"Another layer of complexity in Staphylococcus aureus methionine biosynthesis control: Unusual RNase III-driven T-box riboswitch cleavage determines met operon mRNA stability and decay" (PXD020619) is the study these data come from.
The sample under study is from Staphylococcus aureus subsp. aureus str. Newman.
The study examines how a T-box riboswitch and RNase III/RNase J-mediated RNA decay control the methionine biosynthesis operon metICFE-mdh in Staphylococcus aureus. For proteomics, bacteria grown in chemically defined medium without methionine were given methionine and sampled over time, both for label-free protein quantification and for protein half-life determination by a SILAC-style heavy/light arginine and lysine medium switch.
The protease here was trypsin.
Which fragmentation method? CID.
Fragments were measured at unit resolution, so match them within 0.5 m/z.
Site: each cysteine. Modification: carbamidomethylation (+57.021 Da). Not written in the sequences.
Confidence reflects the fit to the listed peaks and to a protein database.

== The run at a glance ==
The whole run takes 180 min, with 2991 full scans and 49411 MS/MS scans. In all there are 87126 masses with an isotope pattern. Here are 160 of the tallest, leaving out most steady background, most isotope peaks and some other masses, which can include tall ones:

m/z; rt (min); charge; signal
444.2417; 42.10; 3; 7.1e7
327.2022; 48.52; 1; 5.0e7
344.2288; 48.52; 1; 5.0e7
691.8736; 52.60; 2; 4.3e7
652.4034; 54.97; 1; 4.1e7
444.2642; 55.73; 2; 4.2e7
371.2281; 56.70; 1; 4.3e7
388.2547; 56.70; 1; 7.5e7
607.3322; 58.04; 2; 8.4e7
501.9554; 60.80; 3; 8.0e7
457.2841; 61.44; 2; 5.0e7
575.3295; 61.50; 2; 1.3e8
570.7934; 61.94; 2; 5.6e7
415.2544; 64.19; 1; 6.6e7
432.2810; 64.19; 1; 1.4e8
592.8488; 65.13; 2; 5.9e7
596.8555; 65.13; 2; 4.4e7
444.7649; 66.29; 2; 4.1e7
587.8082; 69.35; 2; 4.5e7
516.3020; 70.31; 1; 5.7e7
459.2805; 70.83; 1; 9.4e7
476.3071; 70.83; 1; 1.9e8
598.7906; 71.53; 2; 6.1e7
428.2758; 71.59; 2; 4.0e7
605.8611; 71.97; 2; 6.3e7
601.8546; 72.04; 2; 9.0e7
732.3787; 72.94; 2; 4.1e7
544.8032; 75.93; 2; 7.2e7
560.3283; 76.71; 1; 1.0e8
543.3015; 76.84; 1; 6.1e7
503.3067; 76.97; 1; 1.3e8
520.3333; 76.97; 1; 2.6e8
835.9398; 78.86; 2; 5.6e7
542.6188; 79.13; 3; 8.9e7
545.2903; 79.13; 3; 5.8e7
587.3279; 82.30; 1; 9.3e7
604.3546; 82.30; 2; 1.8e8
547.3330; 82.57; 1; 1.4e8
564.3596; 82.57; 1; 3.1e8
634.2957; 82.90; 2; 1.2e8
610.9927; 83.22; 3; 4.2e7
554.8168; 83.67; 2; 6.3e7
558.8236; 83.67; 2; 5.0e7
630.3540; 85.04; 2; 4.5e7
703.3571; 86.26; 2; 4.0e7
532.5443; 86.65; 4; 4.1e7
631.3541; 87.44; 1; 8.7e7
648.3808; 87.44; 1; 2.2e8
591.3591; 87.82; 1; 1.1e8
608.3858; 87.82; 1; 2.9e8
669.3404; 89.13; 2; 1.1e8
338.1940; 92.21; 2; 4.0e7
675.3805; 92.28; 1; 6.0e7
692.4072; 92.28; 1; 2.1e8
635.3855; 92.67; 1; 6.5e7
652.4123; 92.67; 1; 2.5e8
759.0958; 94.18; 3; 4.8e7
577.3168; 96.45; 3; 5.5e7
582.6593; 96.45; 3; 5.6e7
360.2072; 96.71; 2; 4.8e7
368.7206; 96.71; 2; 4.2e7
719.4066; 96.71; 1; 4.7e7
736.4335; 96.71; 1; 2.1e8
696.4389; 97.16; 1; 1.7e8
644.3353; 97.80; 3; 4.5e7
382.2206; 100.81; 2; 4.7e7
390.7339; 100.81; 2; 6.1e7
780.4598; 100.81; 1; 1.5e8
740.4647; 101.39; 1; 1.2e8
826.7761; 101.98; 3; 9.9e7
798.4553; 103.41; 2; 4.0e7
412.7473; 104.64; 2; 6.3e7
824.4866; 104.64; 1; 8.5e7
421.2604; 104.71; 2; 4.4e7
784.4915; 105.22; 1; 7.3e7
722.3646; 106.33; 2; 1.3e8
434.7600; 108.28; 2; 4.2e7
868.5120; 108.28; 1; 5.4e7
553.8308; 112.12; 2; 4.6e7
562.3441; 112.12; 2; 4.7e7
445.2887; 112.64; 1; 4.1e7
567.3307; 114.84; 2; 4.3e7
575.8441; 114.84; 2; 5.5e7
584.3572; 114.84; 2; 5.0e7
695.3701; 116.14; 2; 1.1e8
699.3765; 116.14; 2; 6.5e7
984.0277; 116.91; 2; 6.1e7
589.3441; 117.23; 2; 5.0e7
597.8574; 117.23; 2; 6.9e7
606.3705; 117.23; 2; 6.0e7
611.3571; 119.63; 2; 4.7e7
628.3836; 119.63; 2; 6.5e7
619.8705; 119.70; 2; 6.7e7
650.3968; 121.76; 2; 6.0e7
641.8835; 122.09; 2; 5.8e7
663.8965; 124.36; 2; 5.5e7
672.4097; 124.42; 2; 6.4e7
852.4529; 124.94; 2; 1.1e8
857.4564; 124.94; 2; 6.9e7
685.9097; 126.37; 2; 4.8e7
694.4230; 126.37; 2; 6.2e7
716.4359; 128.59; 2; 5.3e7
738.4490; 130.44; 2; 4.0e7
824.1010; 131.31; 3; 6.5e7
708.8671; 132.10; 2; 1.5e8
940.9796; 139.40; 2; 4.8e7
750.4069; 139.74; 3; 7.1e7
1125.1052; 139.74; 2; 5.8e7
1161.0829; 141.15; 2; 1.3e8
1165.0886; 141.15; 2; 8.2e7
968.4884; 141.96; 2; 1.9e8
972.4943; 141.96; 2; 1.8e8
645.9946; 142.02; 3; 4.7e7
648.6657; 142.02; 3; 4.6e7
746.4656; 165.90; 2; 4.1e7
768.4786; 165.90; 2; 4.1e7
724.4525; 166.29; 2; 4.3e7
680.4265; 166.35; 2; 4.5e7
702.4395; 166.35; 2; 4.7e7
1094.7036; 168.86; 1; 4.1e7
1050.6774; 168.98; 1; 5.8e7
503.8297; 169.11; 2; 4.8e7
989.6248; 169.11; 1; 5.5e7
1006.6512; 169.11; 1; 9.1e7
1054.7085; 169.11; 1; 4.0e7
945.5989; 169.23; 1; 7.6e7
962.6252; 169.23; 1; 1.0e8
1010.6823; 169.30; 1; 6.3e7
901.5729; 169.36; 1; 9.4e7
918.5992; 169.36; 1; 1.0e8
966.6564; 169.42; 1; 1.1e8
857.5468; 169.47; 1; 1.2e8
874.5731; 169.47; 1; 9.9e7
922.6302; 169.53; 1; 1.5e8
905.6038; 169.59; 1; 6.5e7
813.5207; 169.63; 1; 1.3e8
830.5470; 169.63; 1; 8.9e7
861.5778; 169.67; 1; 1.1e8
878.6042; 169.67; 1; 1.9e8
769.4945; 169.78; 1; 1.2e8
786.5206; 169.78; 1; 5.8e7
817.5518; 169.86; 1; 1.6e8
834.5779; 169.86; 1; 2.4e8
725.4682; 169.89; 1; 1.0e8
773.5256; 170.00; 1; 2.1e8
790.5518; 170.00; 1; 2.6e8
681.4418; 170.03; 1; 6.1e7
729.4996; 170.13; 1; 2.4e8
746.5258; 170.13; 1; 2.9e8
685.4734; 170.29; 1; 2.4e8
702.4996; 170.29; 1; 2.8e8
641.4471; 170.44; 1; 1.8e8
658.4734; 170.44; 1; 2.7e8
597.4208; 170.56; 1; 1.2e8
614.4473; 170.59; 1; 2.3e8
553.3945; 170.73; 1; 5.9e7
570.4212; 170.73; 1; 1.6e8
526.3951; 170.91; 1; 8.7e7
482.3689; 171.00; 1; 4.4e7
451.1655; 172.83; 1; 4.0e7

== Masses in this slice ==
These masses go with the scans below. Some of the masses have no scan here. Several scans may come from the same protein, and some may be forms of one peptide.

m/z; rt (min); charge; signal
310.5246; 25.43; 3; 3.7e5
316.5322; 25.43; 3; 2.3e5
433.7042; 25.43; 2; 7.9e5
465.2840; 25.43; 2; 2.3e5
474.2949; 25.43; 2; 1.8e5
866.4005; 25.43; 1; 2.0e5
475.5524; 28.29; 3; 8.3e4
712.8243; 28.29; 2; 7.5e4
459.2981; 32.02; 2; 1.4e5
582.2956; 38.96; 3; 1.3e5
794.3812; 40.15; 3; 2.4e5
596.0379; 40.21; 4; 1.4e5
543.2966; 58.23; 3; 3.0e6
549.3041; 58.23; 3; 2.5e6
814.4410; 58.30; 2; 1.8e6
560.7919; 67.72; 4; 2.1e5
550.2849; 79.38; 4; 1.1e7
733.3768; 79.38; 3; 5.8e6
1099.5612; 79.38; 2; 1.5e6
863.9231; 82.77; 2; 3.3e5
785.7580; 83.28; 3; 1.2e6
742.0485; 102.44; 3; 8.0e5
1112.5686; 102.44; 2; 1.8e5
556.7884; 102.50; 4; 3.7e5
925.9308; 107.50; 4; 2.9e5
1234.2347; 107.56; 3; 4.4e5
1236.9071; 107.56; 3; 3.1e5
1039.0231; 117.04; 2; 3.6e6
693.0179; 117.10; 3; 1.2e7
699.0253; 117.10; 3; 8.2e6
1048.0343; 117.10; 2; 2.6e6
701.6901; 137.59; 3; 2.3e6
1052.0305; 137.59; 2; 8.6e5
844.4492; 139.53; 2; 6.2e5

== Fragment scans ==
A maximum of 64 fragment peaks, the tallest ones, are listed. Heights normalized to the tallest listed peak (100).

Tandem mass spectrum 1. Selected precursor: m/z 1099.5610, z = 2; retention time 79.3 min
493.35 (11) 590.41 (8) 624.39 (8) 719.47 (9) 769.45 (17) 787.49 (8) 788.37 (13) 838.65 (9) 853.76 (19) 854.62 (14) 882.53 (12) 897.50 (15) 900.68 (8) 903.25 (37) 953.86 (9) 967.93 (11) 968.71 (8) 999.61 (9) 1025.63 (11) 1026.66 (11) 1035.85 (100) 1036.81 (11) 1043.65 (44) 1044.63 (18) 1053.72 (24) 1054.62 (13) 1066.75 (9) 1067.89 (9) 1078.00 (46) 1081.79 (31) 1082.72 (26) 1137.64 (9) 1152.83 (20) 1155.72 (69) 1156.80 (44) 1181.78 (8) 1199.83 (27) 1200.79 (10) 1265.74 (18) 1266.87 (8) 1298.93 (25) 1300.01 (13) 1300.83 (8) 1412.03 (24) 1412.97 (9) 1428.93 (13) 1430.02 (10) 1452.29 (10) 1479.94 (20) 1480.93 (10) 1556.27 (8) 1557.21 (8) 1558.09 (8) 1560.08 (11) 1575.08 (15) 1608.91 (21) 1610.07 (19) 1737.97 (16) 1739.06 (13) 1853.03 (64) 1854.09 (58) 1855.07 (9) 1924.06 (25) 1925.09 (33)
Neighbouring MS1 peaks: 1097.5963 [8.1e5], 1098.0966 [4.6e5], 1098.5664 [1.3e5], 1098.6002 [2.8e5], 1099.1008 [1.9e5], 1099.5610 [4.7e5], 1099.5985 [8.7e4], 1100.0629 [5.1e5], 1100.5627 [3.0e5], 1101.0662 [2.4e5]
Assignment: TYEVMYIVRPNIEEDAKK (prob. 99%)
Source protein: Small ribosomal subunit protein bS6 (rpsF, A6QE47)
Fragment annotation: 493.35 = b4; 590.41 = y5; 624.39 = b5; 719.47 = y6; 769.45 = b6-H2O; 787.49 = b6; 853.76 = y14++; 882.53 = b7-H2O; 900.68 = b7; 903.25 = y15++; 967.93 = y16++; 999.61 = b8; 1025.63 = y9-H2O; 1043.65 = y9; 1044.63 = y9 isotope; 1137.64 = b9-H2O; 1155.72 = b9; 1156.80 = b9 isotope; 1181.78 = y10-H2O; 1199.83 = y10; 1200.79 = y10 isotope; 1298.93 = y11; 1300.01 = y11 isotope; 1412.03 = y12; 1412.97 = y12 isotope; 1479.94 = b12; 1480.93 = b12 isotope; 1575.08 = y13; 1608.91 = b13; 1610.07 = b13 isotope; 1737.97 = b14; 1739.06 = b14 isotope; 1853.03 = b15; 1854.09 = b15 isotope; 1924.06 = b16; 1925.09 = b16 isotope

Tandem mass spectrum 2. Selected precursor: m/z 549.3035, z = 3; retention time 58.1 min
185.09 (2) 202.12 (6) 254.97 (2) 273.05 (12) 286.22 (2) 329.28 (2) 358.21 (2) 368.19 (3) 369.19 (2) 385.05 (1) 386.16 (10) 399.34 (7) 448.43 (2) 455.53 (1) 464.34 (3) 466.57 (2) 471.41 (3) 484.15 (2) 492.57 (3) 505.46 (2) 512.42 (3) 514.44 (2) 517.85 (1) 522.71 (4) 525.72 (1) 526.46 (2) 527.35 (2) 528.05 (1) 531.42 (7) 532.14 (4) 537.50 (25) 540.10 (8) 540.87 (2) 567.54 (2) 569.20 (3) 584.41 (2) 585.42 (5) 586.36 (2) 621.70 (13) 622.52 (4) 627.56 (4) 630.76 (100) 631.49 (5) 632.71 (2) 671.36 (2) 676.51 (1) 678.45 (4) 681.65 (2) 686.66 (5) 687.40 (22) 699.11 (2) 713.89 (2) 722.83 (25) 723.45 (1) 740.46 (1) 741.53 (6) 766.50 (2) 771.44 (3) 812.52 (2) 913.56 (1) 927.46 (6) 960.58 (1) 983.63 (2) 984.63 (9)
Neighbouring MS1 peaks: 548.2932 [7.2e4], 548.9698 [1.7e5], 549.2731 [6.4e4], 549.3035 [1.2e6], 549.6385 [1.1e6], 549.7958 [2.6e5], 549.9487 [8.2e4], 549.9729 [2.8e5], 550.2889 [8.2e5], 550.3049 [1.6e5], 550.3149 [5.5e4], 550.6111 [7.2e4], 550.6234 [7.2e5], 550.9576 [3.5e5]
Assignment: NSAIPLK(+8)DLTNTNAR(+10) (prob. 99%)
Source protein: 2,3,4,5-tetrahydropyridine-2,6-dicarboxylate N-acetyltransferase (dapH, A6QGU8)
Fragment annotation: 202.12 = b2; 273.05 = b3; 368.19 = b4-H2O; 386.16 = b4; 471.41 = y4; 531.42 = b10++; 585.42 = y5; 586.36 = y5 isotope; 630.76 = y11++; 678.45 = y12-H2O++

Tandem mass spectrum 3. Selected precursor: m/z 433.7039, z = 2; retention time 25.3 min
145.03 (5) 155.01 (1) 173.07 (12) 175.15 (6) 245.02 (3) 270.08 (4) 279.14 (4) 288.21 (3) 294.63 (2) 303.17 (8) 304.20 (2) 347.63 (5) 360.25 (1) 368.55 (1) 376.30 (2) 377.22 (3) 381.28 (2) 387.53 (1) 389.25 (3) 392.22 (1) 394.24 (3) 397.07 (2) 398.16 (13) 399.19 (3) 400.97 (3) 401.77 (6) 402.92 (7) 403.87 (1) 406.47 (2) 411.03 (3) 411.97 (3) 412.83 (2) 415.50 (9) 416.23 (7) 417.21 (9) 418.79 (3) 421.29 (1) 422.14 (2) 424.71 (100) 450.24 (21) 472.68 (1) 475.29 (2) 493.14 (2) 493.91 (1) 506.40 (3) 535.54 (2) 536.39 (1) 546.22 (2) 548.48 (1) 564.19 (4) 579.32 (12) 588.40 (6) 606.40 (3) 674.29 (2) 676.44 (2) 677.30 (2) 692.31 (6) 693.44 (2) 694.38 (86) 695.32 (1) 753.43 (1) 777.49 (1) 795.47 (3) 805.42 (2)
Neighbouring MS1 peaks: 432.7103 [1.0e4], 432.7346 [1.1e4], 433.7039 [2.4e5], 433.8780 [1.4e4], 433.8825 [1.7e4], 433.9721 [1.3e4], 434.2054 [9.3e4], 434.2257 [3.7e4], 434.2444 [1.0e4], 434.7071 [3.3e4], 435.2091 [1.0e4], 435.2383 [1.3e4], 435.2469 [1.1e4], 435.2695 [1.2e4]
Assignment: ATDEFQR (prob. 99%)
Source protein: Small ribosomal subunit protein bS6 (rpsF, A6QE47)
Fragment annotation: 145.03 = a2; 173.07 = b2; 175.15 = y1; 270.08 = b3-H2O; 288.21 = b3; 303.17 = y2; 347.63 = y5++; 398.16 = y6++; 417.21 = b4; 424.71 = parent-H2O++; 450.24 = y3; 546.22 = b5-H2O; 564.19 = b5; 579.32 = y4; 674.29 = b6-H2O; 692.31 = b6; 693.44 = b6 isotope; 694.38 = y5; 695.32 = y5 isotope; 795.47 = y6

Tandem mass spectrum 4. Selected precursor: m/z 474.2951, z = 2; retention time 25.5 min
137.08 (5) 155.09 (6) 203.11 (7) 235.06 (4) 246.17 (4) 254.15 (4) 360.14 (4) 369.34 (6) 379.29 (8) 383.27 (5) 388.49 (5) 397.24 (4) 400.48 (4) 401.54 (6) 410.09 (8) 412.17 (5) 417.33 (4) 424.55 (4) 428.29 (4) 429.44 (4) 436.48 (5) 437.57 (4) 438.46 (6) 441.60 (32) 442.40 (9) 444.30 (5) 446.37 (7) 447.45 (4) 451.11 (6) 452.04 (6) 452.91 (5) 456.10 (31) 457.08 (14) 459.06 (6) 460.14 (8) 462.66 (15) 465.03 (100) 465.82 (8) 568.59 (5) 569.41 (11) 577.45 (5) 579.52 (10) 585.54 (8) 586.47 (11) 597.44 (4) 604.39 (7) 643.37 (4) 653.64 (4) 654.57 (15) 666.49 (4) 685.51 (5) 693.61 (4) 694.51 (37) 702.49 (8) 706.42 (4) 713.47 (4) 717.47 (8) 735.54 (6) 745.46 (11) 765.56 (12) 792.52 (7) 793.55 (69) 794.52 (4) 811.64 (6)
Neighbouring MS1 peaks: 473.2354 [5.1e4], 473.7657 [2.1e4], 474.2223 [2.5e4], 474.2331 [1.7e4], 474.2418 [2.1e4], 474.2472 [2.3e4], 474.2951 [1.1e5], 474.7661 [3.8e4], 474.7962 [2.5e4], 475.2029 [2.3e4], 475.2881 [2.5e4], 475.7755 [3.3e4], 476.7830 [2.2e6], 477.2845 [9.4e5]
Assignment: VLR(+10)PSMVK(+8) (prob. 98%)
Source protein: Protein GrpE (grpE, A6QHC4)
Fragment annotation: 155.09 = y1; 254.15 = y2; 379.29 = b3; 465.03 = parent-H2O++; 569.41 = y5; 694.51 = b6; 717.47 = y6-H2O; 735.54 = y6; 765.56 = a7; 793.55 = b7; 794.52 = b7 isotope

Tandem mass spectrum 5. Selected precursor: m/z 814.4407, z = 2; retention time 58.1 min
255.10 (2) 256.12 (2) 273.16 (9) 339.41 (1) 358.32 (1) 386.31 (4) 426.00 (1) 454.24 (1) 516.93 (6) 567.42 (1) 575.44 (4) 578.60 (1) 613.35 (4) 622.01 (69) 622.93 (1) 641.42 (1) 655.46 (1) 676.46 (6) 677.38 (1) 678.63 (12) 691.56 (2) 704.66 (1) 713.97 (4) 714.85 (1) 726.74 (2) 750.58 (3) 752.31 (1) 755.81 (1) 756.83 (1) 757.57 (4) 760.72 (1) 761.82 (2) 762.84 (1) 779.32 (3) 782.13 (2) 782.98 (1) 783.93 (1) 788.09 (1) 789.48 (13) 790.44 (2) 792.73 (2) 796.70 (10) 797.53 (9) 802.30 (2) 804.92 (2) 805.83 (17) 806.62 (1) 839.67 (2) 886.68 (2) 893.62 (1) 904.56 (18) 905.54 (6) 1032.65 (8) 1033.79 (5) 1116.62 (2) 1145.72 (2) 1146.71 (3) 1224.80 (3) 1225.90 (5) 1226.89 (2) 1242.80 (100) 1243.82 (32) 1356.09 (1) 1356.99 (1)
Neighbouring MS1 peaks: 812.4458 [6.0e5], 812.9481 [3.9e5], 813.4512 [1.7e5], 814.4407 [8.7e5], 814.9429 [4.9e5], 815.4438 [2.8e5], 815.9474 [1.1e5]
Compared with scan 2, this peptide measures about 18.02 Da lighter. Shared peaks include that scan's b3 and b4. Shifted by that mass, divided by the ion's charge: scan 2's y11++ to 622.01.
Assignment: NSAIPLKDLTNTNAR (prob. 99%)
Source protein: 2,3,4,5-tetrahydropyridine-2,6-dicarboxylate N-acetyltransferase (dapH, A6QGU8)
Fragment annotation: 273.16 = b3; 386.31 = b4; 516.93 = y9++; 575.44 = y5; 622.01 = y11++; 676.46 = y6; 677.38 = y6 isotope; 678.63 = y12++; 713.97 = y13++; 757.57 = y14++; 789.48 = y7; 790.44 = y7 isotope; 805.83 = parent-H2O++; 904.56 = y8; 905.54 = y8 isotope; 1032.65 = y9; 1033.79 = y9 isotope; 1145.72 = y10; 1224.80 = y11-H2O; 1242.80 = y11; 1243.82 = y11 isotope

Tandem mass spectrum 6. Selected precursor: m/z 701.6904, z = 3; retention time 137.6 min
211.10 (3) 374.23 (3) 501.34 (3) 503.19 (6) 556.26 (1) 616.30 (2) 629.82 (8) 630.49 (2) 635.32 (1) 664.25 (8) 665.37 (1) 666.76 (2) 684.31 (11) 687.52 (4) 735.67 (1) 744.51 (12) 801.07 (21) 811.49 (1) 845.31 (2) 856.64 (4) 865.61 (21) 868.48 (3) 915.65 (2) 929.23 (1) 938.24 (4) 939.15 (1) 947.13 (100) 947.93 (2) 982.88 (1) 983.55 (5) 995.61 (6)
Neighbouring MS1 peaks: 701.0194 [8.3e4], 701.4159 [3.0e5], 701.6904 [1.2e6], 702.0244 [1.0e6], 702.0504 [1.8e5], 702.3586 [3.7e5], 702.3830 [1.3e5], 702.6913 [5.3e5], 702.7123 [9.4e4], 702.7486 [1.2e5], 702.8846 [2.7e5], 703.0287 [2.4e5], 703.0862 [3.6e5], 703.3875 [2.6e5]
Assignment: (+26)-LAYEINDFKDGFYNIVR (prob. 85%); alternatively none of these (prob. 15%)
Source protein: Small ribosomal subunit protein bS6 (rpsF, A6QE47)
Fragment annotation: 211.10 = b2; 374.23 = b3; 501.34 = y4; 503.19 = b4; 616.30 = b5; 629.82 = y10++; 664.25 = y5; 665.37 = y5 isotope; 687.52 = y11++; 744.51 = y12++; 801.07 = y13++; 856.64 = y14-H2O++; 865.61 = y14++; 868.48 = y7; 915.65 = b15++; 947.13 = y15++; 983.55 = y8

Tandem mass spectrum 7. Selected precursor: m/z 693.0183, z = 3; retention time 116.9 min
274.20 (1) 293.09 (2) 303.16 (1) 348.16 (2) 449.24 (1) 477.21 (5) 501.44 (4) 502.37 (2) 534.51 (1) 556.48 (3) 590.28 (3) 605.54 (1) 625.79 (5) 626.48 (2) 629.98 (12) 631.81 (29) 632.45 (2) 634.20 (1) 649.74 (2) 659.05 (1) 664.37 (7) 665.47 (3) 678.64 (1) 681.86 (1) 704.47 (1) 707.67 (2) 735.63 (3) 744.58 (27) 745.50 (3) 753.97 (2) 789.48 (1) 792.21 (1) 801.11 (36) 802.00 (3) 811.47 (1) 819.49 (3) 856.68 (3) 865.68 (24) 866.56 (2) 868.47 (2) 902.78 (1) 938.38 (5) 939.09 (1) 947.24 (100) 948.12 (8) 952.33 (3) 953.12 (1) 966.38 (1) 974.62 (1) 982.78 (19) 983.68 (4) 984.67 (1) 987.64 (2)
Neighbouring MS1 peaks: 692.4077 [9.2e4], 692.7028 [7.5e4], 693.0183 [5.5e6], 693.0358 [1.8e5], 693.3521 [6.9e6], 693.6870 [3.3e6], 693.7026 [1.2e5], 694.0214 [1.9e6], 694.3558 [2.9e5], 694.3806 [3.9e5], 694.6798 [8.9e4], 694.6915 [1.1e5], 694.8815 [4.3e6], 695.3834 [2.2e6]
Against scan 6, the neutral mass is about 26.02 Da lighter. Shared peaks include scan 6's y4, y5, y10++, y12++, y13++, y14++ and y15++. Shifted by that mass: that scan's b4 to 477.21, b5 to 590.28.
Assignment: LAYEINDFKDGFYNIVR (prob. 99%)
Source protein: Small ribosomal subunit protein bS6 (rpsF, A6QE47)
Fragment annotation: 477.21 = b4; 501.44 = y4; 502.37 = y4 isotope; 556.48 = y9++; 590.28 = b5; 629.98 = y10++; 631.81 = y15+++; 664.37 = y5; 665.47 = y5 isotope; 744.58 = y12++; 801.11 = y13++; 819.49 = b7; 865.68 = y14++; 947.24 = y15++; 952.33 = b16++; 982.78 = y16++

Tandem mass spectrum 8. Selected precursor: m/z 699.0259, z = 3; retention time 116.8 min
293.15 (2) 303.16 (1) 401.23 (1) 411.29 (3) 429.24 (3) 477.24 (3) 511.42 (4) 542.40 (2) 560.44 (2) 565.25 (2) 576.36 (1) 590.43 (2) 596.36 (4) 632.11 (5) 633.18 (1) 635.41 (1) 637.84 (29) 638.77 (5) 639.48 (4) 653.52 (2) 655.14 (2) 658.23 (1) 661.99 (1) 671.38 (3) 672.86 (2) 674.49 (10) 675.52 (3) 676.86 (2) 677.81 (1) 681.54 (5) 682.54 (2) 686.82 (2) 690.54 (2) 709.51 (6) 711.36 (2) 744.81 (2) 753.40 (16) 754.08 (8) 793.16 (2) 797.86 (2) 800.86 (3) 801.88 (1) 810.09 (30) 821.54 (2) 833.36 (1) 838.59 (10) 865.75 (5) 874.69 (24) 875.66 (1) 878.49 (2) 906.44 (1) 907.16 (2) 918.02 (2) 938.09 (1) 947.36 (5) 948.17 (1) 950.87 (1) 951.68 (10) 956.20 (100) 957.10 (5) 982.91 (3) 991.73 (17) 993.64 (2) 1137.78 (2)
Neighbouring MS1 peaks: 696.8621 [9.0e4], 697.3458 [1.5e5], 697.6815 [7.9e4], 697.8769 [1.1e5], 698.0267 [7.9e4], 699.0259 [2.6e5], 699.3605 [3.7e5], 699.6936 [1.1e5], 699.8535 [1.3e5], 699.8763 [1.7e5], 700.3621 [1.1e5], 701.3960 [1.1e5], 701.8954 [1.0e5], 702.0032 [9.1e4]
Against scan 7, the neutral mass is about 18.02 Da heavier. Shared peaks include that scan's b4 and b5. Moved by the same mass, divided by the ion's charge: scan 7's y12++ to 753.40, y13++ to 810.09, y14++ to 874.69, y16++ to 991.73.
Assignment: LAYEINDFK(+8)DGFYNIVR(+10) (prob. 99%)
Source protein: Small ribosomal subunit protein bS6 (rpsF, A6QE47)
Fragment annotation: 411.29 = y6++; 477.24 = b4; 511.42 = y4; 590.43 = b5; 637.84 = b11++ or y15+++; 674.49 = y5; 675.52 = y5 isotope; 711.36 = b12++; 753.40 = y12++; 810.09 = y13++; 874.69 = y14++; 956.20 = y15++ or b16++; 991.73 = y16++

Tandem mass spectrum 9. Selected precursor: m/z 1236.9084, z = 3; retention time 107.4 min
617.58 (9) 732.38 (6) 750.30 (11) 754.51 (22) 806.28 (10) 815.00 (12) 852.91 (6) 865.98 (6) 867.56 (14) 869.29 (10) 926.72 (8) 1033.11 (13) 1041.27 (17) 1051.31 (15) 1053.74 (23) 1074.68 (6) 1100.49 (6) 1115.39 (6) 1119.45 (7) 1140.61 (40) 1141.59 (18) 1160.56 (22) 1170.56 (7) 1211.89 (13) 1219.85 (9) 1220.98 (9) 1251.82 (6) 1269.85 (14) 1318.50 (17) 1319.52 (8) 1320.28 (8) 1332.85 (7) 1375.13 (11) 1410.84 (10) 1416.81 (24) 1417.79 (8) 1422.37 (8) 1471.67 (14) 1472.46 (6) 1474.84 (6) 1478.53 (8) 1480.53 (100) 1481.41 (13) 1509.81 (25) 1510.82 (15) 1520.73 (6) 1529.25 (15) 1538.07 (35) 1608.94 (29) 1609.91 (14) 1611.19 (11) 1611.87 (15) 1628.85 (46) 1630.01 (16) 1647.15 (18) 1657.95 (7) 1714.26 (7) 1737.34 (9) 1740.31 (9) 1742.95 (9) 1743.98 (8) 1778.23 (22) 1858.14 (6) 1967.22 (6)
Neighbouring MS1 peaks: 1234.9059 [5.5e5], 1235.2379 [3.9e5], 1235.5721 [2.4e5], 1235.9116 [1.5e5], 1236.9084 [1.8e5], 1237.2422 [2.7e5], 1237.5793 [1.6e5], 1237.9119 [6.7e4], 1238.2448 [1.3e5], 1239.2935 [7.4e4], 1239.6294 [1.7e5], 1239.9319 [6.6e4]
Assignment: TEGEAFDPNIHQAVVQDDNPDFESGEITQELQK(+8) (prob. 99%)
Source protein: Protein GrpE (grpE, A6QHC4)
Fragment annotation: 732.38 = b7-H2O; 750.30 = b7; 754.51 = y6; 815.00 = y14++; 867.56 = y7; 869.29 = b16++; 926.72 = b17++; 1041.27 = b19++; 1051.31 = y18++; 1053.74 = y9; 1100.49 = y19++; 1140.61 = y10; 1141.59 = y10 isotope; 1160.56 = y31+++; 1251.82 = y11-H2O; 1269.85 = y11; 1318.50 = y23++; 1375.13 = y24++; 1410.84 = b13; 1416.81 = y12; 1417.79 = y12 isotope; 1478.53 = b27++; 1480.53 = y26++; 1509.81 = b14; 1510.82 = b14 isotope; 1538.07 = y27++; 1608.94 = b15; 1609.91 = b15 isotope; 1611.19 = y28++; 1628.85 = y14; 1630.01 = y14 isotope; 1647.15 = y29++; 1742.95 = y15; 1743.98 = y15 isotope; 1778.23 = b32++; 1858.14 = y16

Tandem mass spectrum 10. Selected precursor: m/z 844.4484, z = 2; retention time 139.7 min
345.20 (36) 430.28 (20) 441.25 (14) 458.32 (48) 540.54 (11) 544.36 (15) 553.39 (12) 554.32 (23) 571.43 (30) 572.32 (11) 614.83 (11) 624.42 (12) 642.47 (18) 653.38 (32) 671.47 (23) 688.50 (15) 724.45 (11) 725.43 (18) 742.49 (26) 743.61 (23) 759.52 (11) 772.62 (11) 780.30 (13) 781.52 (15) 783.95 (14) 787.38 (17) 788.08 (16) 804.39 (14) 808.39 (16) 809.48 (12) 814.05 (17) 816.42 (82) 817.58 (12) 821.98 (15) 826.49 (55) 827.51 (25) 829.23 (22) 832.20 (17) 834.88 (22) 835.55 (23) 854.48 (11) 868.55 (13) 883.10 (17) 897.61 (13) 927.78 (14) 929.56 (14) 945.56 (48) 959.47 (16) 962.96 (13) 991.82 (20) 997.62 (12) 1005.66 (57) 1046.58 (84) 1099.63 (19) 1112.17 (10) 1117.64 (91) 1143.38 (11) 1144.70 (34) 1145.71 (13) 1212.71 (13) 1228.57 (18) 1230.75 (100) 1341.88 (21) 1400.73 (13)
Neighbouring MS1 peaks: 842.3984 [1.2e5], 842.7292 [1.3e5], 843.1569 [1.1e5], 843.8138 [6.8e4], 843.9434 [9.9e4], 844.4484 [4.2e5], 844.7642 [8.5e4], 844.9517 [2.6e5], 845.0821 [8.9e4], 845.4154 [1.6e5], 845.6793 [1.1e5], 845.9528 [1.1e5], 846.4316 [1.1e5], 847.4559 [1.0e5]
Assignment: (+26)-FNGILATEGAEVLEAK (prob. 75%); alternatively none of these (prob. 25%)
Source protein: Small ribosomal subunit protein bS6 (rpsF, A6QE47), if the peptide is right
Fragment annotation: 345.20 = b3; 430.28 = a4; 441.25 = b4-NH3; 458.32 = b4; 553.39 = b5-H2O; 554.32 = b5-NH3; 571.43 = b5; 572.32 = b5 isotope; 624.42 = b6-H2O; 642.47 = b6; 671.47 = y6-NH3; 688.50 = y6; 725.43 = b7-H2O; 742.49 = y7-NH3; 759.52 = y7; 816.42 = y8; 817.58 = y8 isotope; 835.55 = parent-H2O++; 854.48 = b8-H2O; 929.56 = b9; 945.56 = y9; 1046.58 = y10; 1099.63 = y11-H2O; 1117.64 = y11; 1212.71 = y12-H2O; 1228.57 = b12; 1230.75 = y12; 1341.88 = b13; 1400.73 = y14

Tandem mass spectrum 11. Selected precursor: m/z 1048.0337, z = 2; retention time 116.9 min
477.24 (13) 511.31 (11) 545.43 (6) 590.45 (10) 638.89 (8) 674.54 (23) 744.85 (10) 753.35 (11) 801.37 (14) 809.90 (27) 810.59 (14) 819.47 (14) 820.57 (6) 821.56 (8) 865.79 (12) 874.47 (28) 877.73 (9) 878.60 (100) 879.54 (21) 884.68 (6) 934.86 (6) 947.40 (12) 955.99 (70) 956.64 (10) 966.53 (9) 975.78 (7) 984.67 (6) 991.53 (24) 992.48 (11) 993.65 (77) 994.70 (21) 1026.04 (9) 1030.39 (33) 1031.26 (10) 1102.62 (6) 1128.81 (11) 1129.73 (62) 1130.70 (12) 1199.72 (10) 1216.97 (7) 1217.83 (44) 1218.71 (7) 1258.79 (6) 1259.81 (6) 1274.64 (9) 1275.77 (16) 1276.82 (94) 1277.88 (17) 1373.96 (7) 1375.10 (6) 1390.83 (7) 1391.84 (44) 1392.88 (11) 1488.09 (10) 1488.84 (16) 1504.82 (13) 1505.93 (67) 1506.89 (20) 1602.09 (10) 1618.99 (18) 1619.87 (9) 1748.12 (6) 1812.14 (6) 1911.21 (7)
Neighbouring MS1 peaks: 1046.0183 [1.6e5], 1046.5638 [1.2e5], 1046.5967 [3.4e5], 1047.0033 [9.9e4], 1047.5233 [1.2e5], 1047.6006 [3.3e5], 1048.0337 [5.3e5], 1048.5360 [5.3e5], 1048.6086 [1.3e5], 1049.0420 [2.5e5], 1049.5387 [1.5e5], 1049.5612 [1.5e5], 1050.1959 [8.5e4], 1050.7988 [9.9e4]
Same neutral mass as scan 8, at another charge and at about the same time. Recurring here: scan 8's b4, b5, y4, y5, y14++ and y16++.
Assignment: LAYEINDFK(+8)DGFYNIVR(+10) (prob. 99%)
Source protein: Small ribosomal subunit protein bS6 (rpsF, A6QE47)
Fragment annotation: 477.24 = b4; 511.31 = y4; 590.45 = b5; 638.89 = y10++; 674.54 = y5; 819.47 = b7; 820.57 = b7 isotope; 821.56 = y6; 865.79 = y14-H2O++; 874.47 = y14++; 878.60 = y7; 879.54 = y7 isotope; 955.99 = y15++ or b16++; 966.53 = b8; 991.53 = y16++; 993.65 = y8; 994.70 = y8 isotope; 1102.62 = b9; 1129.73 = y9; 1130.70 = y9 isotope; 1199.72 = b10-H2O; 1217.83 = b10; 1218.71 = b10 isotope; 1258.79 = y10-H2O; 1274.64 = b11; 1276.82 = y10; 1277.88 = y10 isotope; 1373.96 = y11-H2O; 1375.10 = y11-H2O isotope; 1391.84 = y11; 1392.88 = y11 isotope; 1488.84 = y12-NH3; 1505.93 = y12; 1506.89 = y12 isotope; 1618.99 = y13; 1619.87 = y13 isotope; 1748.12 = y14; 1812.14 = b15

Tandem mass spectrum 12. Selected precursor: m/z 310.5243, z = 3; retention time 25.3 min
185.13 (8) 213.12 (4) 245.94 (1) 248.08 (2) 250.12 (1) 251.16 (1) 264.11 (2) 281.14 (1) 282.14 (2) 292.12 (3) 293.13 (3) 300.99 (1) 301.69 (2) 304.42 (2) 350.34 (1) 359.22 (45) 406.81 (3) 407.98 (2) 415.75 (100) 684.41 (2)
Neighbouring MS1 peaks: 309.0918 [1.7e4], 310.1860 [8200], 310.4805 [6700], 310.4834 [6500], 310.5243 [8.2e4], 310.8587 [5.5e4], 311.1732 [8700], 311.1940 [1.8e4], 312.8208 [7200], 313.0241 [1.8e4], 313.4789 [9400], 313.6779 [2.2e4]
Assignment: VLRPSMVK (prob. 99%)
Source protein: Protein GrpE (grpE, A6QHC4)
Fragment annotation: 185.13 = a2 or b3++; 213.12 = b2; 359.22 = y6++ or y3-H2O; 406.81 = y7-H2O++; 415.75 = y7++

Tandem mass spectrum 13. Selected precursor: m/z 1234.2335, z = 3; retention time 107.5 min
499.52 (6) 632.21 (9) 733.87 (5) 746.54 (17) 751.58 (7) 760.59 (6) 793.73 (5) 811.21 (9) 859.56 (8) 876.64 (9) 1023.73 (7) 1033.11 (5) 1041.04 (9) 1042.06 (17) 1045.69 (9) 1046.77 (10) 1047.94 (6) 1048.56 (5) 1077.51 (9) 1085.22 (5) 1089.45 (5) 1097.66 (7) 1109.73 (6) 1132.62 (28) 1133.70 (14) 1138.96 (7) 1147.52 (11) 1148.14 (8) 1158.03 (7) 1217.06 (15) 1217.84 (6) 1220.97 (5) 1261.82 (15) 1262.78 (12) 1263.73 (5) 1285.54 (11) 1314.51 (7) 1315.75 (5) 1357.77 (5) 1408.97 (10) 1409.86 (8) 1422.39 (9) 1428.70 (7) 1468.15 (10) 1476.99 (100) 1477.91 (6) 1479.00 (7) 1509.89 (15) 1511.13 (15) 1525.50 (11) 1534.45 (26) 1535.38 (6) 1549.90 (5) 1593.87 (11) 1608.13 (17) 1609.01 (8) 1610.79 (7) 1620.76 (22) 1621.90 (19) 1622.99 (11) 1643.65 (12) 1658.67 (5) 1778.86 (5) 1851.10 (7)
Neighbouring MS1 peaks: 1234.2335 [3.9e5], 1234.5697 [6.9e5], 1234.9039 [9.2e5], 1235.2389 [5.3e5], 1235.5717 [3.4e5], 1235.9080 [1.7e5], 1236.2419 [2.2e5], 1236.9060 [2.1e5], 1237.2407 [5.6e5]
Against scan 9, this peptide measures about 8.02 Da lighter. The peaks in common include that scan's b14 and b19++. Moved by the same mass: scan 9's y6 to 746.54, y7 to 859.56, y9 to 1045.69, y10 to 1132.62, y11 to 1261.82.
Assignment: TEGEAFDPNIHQAVVQDDNPDFESGEITQELQK (prob. 90%)
Source protein: Protein GrpE (grpE, A6QHC4)
Fragment annotation: 499.52 = y4-H2O; 746.54 = y6; 811.21 = y14++; 859.56 = y7; 876.64 = y23+++; 1041.04 = b19++; 1045.69 = y9; 1132.62 = y10; 1133.70 = y10 isotope; 1220.97 = b22++; 1261.82 = y11; 1262.78 = y11 isotope; 1285.54 = b23++; 1314.51 = y23++; 1408.97 = y12; 1409.86 = y12 isotope; 1509.89 = b14; 1620.76 = y14; 1621.90 = y14 isotope

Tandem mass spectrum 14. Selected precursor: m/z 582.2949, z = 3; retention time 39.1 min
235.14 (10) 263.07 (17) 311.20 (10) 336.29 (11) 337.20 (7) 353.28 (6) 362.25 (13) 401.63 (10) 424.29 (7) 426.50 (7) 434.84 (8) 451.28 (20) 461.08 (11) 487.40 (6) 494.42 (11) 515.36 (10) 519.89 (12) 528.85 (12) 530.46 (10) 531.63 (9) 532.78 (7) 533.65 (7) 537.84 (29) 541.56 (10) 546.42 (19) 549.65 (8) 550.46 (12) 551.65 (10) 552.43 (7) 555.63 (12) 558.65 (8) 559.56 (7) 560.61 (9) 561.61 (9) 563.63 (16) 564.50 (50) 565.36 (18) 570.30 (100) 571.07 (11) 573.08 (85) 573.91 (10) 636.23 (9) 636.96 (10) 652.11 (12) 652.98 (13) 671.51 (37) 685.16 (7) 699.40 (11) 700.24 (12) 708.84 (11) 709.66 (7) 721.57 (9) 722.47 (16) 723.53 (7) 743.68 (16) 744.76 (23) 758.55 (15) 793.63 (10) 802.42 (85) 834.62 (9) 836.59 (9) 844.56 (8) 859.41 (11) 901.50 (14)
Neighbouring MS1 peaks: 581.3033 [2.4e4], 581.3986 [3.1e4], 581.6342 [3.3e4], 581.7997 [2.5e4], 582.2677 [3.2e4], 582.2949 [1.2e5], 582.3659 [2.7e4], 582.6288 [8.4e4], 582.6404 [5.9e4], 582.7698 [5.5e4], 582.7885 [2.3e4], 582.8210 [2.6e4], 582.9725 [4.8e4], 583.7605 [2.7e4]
Assignment: LKSDDDGQQSPILSNK (prob. 99%)
Source protein: Heme oxygenase (staphylobilin-producing) 2 (isdI, A6QDF1)
Fragment annotation: 311.20 = b3-H2O; 461.08 = y4; 494.42 = b9++; 537.84 = b10++; 671.51 = y6; 699.40 = b13++; 708.84 = y13++; 758.55 = y7; 859.41 = b8

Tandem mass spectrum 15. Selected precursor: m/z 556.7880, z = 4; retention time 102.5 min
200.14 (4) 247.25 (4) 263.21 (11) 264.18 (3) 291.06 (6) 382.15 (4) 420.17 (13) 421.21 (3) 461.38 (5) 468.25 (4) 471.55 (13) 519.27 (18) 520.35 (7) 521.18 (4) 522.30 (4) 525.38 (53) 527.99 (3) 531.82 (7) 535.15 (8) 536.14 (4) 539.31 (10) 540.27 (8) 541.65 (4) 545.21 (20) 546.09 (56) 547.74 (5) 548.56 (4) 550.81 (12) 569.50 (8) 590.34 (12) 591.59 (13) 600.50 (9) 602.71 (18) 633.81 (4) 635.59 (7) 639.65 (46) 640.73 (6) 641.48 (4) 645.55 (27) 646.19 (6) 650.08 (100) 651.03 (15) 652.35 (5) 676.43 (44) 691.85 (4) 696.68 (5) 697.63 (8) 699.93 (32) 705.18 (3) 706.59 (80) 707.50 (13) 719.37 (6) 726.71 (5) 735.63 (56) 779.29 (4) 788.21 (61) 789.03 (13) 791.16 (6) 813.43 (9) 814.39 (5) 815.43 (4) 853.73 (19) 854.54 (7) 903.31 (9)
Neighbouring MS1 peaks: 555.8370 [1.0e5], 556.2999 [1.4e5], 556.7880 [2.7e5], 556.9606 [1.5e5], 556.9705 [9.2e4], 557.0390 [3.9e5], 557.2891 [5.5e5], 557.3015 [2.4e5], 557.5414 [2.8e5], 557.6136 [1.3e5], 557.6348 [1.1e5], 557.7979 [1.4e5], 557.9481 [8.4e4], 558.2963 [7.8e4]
Relative to scan 1, the neutral mass is about 26.02 Da heavier. Recurring here: scan 1's y5, y6, y14++ and y15++. Moved by the same mass: that scan's b4 to 519.27, b6 to 813.43.
Assignment: (+26)-TYEVMYIVRPNIEEDAKK (prob. 85%); alternatively none of these (prob. 15%)
Source protein: Small ribosomal subunit protein bS6 (rpsF, A6QE47)
Fragment annotation: 263.21 = a2; 291.06 = b2; 420.17 = b3; 421.21 = b3 isotope; 461.38 = y4; 471.55 = y12+++; 519.27 = b4; 520.35 = b4 isotope; 590.34 = y5; 591.59 = b9++ or y10-H2O++; 600.50 = y10++; 602.71 = y15+++; 639.65 = b10++ or y16-H2O+++; 645.55 = y16+++; 650.08 = y11++; 699.93 = y17+++; 706.59 = y12++; 719.37 = y6; 788.21 = y13++; 813.43 = b6; 853.73 = y14++; 903.31 = y15++

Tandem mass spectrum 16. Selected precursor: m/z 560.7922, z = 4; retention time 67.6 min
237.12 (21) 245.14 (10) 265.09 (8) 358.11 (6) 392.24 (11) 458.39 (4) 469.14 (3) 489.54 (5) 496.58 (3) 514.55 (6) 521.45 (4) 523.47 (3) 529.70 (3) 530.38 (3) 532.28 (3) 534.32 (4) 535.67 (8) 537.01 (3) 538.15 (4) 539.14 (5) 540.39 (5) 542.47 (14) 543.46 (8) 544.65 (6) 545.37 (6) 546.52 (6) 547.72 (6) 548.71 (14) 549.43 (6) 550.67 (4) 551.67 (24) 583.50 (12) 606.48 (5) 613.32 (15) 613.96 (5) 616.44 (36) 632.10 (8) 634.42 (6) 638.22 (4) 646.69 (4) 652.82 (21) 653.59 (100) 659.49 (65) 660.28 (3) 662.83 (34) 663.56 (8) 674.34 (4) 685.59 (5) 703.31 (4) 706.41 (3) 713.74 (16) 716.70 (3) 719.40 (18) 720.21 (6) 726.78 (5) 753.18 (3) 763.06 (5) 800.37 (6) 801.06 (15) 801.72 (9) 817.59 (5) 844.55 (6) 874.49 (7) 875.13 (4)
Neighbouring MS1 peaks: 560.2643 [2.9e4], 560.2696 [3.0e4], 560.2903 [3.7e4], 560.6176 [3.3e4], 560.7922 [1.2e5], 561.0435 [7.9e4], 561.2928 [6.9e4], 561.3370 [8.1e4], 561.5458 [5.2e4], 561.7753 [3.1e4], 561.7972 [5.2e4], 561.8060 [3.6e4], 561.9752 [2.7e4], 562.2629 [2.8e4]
Assignment: TYEVM(ox)YIVR(+10)PNIEEDAK(+8)K(+8) (prob. 99%)
Source protein: Small ribosomal subunit protein bS6 (rpsF, A6QE47)
Fragment annotation: 237.12 = a2; 265.09 = b2; 530.38 = y9++; 583.50 = y14+++; 606.48 = y5; 613.32 = y10++; 616.44 = y15+++; 659.49 = y16+++; 662.83 = y11++; 713.74 = y17+++; 719.40 = y12++; 801.06 = y13++

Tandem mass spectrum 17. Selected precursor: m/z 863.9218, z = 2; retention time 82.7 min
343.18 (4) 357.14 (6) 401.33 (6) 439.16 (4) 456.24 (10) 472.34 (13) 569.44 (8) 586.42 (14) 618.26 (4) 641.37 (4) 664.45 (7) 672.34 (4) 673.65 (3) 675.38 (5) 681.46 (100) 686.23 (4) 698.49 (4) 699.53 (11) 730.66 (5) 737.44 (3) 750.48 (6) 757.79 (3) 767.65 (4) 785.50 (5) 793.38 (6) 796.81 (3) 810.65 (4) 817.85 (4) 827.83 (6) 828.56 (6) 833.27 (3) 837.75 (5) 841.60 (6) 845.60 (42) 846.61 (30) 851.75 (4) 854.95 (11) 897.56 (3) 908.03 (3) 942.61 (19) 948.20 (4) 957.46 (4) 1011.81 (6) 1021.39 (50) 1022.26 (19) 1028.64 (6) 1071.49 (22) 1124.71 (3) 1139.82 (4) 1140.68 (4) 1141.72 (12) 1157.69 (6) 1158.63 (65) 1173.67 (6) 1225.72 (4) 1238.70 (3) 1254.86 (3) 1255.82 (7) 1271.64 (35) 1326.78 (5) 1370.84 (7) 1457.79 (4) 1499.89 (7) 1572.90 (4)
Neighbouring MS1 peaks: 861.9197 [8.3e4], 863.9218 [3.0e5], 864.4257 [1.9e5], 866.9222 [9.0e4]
Assignment: INEVLSENELNAMDK(+8) (prob. 99%)
Source protein: Methionyl-tRNA formyltransferase (fmt, A0A380DYN4)
Fragment annotation: 401.33 = y3; 456.24 = b4; 472.34 = y4; 569.44 = b5; 586.42 = y5; 681.46 = y6-H2O; 699.53 = y6; 750.48 = y13++; 767.65 = b7-H2O; 785.50 = b7; 828.56 = y7; 854.95 = parent-H2O++; 942.61 = y8; 1028.64 = b9; 1071.49 = y9; 1124.71 = b10-NH3; 1141.72 = b10; 1158.63 = y10; 1238.70 = b11-NH3; 1255.82 = b11; 1271.64 = y11; 1326.78 = b12; 1370.84 = y12; 1457.79 = b13; 1499.89 = y13; 1572.90 = b14

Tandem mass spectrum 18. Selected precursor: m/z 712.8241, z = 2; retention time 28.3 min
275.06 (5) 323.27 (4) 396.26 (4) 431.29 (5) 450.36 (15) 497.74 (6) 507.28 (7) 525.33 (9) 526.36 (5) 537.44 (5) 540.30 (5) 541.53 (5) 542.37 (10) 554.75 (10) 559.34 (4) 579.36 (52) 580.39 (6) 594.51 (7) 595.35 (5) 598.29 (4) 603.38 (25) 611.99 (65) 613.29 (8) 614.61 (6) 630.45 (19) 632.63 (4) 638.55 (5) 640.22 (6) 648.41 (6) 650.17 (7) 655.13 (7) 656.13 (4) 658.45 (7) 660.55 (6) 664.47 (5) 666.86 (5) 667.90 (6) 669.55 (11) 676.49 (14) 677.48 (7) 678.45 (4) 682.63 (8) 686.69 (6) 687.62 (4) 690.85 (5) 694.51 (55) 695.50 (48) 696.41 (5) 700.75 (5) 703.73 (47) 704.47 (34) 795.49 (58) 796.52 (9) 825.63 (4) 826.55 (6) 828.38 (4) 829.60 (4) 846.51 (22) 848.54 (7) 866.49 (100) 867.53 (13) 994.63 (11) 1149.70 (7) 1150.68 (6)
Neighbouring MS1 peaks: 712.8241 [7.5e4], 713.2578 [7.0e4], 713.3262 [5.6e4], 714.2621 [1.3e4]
Against scan 3, the neutral mass is about 558.24 Da heavier. Shared peaks include scan 3's y3, y4, y5 and y6. Moved by the same mass: that scan's b3 to 846.51 (b8 here).
Assignment: SDNNKATDEFQR (prob. 99%)
Source protein: Small ribosomal subunit protein bS6 (rpsF, A6QE47)
Fragment annotation: 431.29 = b4; 450.36 = y3; 542.37 = b5-NH3; 554.75 = y9++; 559.34 = b5; 579.36 = y4; 580.39 = y4 isotope; 611.99 = y10++; 613.29 = b6-NH3; 630.45 = b6; 669.55 = y11++; 676.49 = y5-H2O; 694.51 = y5; 703.73 = parent-H2O++; 795.49 = y6; 796.52 = y6 isotope; 828.38 = b8-H2O; 846.51 = b8; 848.54 = y7-H2O; 866.49 = y7; 867.53 = y7 isotope; 994.63 = y8

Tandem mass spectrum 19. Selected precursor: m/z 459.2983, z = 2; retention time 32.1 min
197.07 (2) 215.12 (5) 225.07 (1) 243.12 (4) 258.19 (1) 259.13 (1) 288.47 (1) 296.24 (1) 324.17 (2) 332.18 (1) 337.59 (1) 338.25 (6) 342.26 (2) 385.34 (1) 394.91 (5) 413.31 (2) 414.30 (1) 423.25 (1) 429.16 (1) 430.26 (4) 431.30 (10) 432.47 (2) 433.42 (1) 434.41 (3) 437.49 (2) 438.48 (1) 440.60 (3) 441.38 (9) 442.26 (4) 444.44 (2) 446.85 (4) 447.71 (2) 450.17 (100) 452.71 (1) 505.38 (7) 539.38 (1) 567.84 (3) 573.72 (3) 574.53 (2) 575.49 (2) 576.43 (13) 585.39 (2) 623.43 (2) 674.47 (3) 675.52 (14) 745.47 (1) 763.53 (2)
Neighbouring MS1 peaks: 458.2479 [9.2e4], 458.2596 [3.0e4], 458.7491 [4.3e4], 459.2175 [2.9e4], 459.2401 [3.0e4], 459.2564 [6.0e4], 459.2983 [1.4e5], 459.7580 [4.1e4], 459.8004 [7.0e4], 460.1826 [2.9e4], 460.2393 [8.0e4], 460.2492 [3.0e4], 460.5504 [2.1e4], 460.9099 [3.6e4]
Assignment: EIVAALR(+10)K(+8) (prob. 99%)
Source protein: 2,3,4,5-tetrahydropyridine-2,6-dicarboxylate N-acetyltransferase (dapH, A6QGU8)
Fragment annotation: 215.12 = a2; 243.12 = b2; 324.17 = b3-H2O; 338.25 = y6++; 394.91 = y7++; 434.41 = y3; 450.17 = parent-H2O++; 505.38 = y4; 576.43 = y5; 675.52 = y6; 763.53 = b7

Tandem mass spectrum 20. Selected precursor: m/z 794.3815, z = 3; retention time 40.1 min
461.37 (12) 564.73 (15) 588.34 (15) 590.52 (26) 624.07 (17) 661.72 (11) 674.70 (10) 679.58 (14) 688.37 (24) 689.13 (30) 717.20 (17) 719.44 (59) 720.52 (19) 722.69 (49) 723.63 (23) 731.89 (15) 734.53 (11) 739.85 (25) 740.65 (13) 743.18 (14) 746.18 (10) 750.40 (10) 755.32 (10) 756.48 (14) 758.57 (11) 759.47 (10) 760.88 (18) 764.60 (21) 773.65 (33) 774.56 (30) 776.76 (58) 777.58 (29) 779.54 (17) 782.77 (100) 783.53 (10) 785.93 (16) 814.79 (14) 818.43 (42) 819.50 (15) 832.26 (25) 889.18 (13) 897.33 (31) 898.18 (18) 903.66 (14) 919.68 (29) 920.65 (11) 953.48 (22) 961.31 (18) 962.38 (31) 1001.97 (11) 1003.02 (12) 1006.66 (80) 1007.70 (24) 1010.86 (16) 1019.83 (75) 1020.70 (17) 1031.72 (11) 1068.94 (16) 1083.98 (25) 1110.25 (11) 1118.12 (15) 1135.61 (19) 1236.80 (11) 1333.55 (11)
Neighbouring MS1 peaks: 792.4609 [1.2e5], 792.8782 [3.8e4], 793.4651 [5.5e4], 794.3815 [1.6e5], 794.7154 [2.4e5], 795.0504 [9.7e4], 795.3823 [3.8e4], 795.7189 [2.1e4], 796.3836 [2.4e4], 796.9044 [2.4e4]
Assignment: TNKDESVEKNTESTVEETNVK (prob. 99%)
Source protein: Protein GrpE (grpE, A6QHC4)
Fragment annotation: 461.37 = y4; 588.34 = b5; 590.52 = y5; 624.07 = b11++; 688.37 = b12++; 719.44 = y6; 720.52 = y6 isotope; 756.48 = b7-H2O; 773.65 = b14-H2O++; 782.77 = b14++; 818.43 = y7; 819.50 = y7 isotope; 832.26 = b15++; 903.66 = b8; 919.68 = y8; 920.65 = y8 isotope; 961.31 = b17++; 962.38 = y17++; 1006.66 = y9; 1007.70 = y9 isotope; 1019.83 = y18++; 1031.72 = b9; 1068.94 = b19++; 1083.98 = y19++; 1118.12 = b20++; 1135.61 = y10; 1236.80 = y11

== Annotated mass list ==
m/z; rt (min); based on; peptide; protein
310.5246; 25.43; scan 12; VLRPSMVK; grpE
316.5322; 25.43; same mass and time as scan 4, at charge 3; VLR(+10)PSMVK(+8); grpE
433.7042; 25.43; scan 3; ATDEFQR; rpsF
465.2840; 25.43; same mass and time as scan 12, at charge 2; VLRPSMVK; grpE
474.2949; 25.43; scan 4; VLR(+10)PSMVK(+8); grpE
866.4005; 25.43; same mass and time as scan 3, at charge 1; ATDEFQR; rpsF
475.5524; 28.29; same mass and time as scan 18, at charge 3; SDNNKATDEFQR; rpsF
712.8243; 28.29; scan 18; SDNNKATDEFQR; rpsF
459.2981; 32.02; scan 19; EIVAALR(+10)K(+8); dapH
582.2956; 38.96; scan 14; LKSDDDGQQSPILSNK; isdI
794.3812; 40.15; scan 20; TNKDESVEKNTESTVEETNVK; grpE
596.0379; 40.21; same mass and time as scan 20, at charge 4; TNKDESVEKNTESTVEETNVK; grpE
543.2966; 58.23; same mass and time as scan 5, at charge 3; NSAIPLKDLTNTNAR; dapH
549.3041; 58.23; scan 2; NSAIPLK(+8)DLTNTNAR(+10); dapH
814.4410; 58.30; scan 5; NSAIPLKDLTNTNAR; dapH
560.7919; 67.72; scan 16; TYEVM(ox)YIVR(+10)PNIEEDAK(+8)K(+8); rpsF
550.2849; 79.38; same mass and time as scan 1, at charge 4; TYEVMYIVRPNIEEDAKK; rpsF
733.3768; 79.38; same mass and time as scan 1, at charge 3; TYEVMYIVRPNIEEDAKK; rpsF
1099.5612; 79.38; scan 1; TYEVMYIVRPNIEEDAKK; rpsF
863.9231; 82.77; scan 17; INEVLSENELNAMDK(+8); fmt
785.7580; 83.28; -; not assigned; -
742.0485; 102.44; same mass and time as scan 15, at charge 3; (+26)-TYEVMYIVRPNIEEDAKK; rpsF
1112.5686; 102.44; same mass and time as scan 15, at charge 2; (+26)-TYEVMYIVRPNIEEDAKK; rpsF
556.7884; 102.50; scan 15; (+26)-TYEVMYIVRPNIEEDAKK; rpsF
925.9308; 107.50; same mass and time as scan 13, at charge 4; TEGEAFDPNIHQAVVQDDNPDFESGEITQELQK; grpE
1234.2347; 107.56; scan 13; TEGEAFDPNIHQAVVQDDNPDFESGEITQELQK; grpE
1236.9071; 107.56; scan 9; TEGEAFDPNIHQAVVQDDNPDFESGEITQELQK(+8); grpE
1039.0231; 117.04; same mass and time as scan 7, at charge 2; LAYEINDFKDGFYNIVR; rpsF
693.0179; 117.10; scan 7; LAYEINDFKDGFYNIVR; rpsF
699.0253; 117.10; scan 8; LAYEINDFK(+8)DGFYNIVR(+10); rpsF
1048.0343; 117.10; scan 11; LAYEINDFK(+8)DGFYNIVR(+10); rpsF
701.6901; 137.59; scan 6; (+26)-LAYEINDFKDGFYNIVR; rpsF
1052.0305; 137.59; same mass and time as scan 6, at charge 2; (+26)-LAYEINDFKDGFYNIVR; rpsF
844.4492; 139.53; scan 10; (+26)-FNGILATEGAEVLEAK (uncertain); rpsF, if the peptide is right

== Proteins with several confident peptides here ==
- Scans 1, 3, 6, 7, 8, 11, 15, 16 and 18: 4 peptides of Small ribosomal subunit protein bS6 (rpsF, A6QE47). These scans cover residues 3-20, 48-64 and 67-78 of its 98 residues. Scan 10 may belong here too.
- Scans 2, 5 and 19: 2 peptides of 2,3,4,5-tetrahydropyridine-2,6-dicarboxylate N-acetyltransferase (dapH, A6QGU8). These scans cover residues 80-94 and 229-236 of its 239 residues.
- Scans 4, 9, 12, 13 and 20: 3 peptides of Protein GrpE (grpE, A6QHC4). These scans cover residues 2-22, 158-190 and 198-205 of its 208 residues.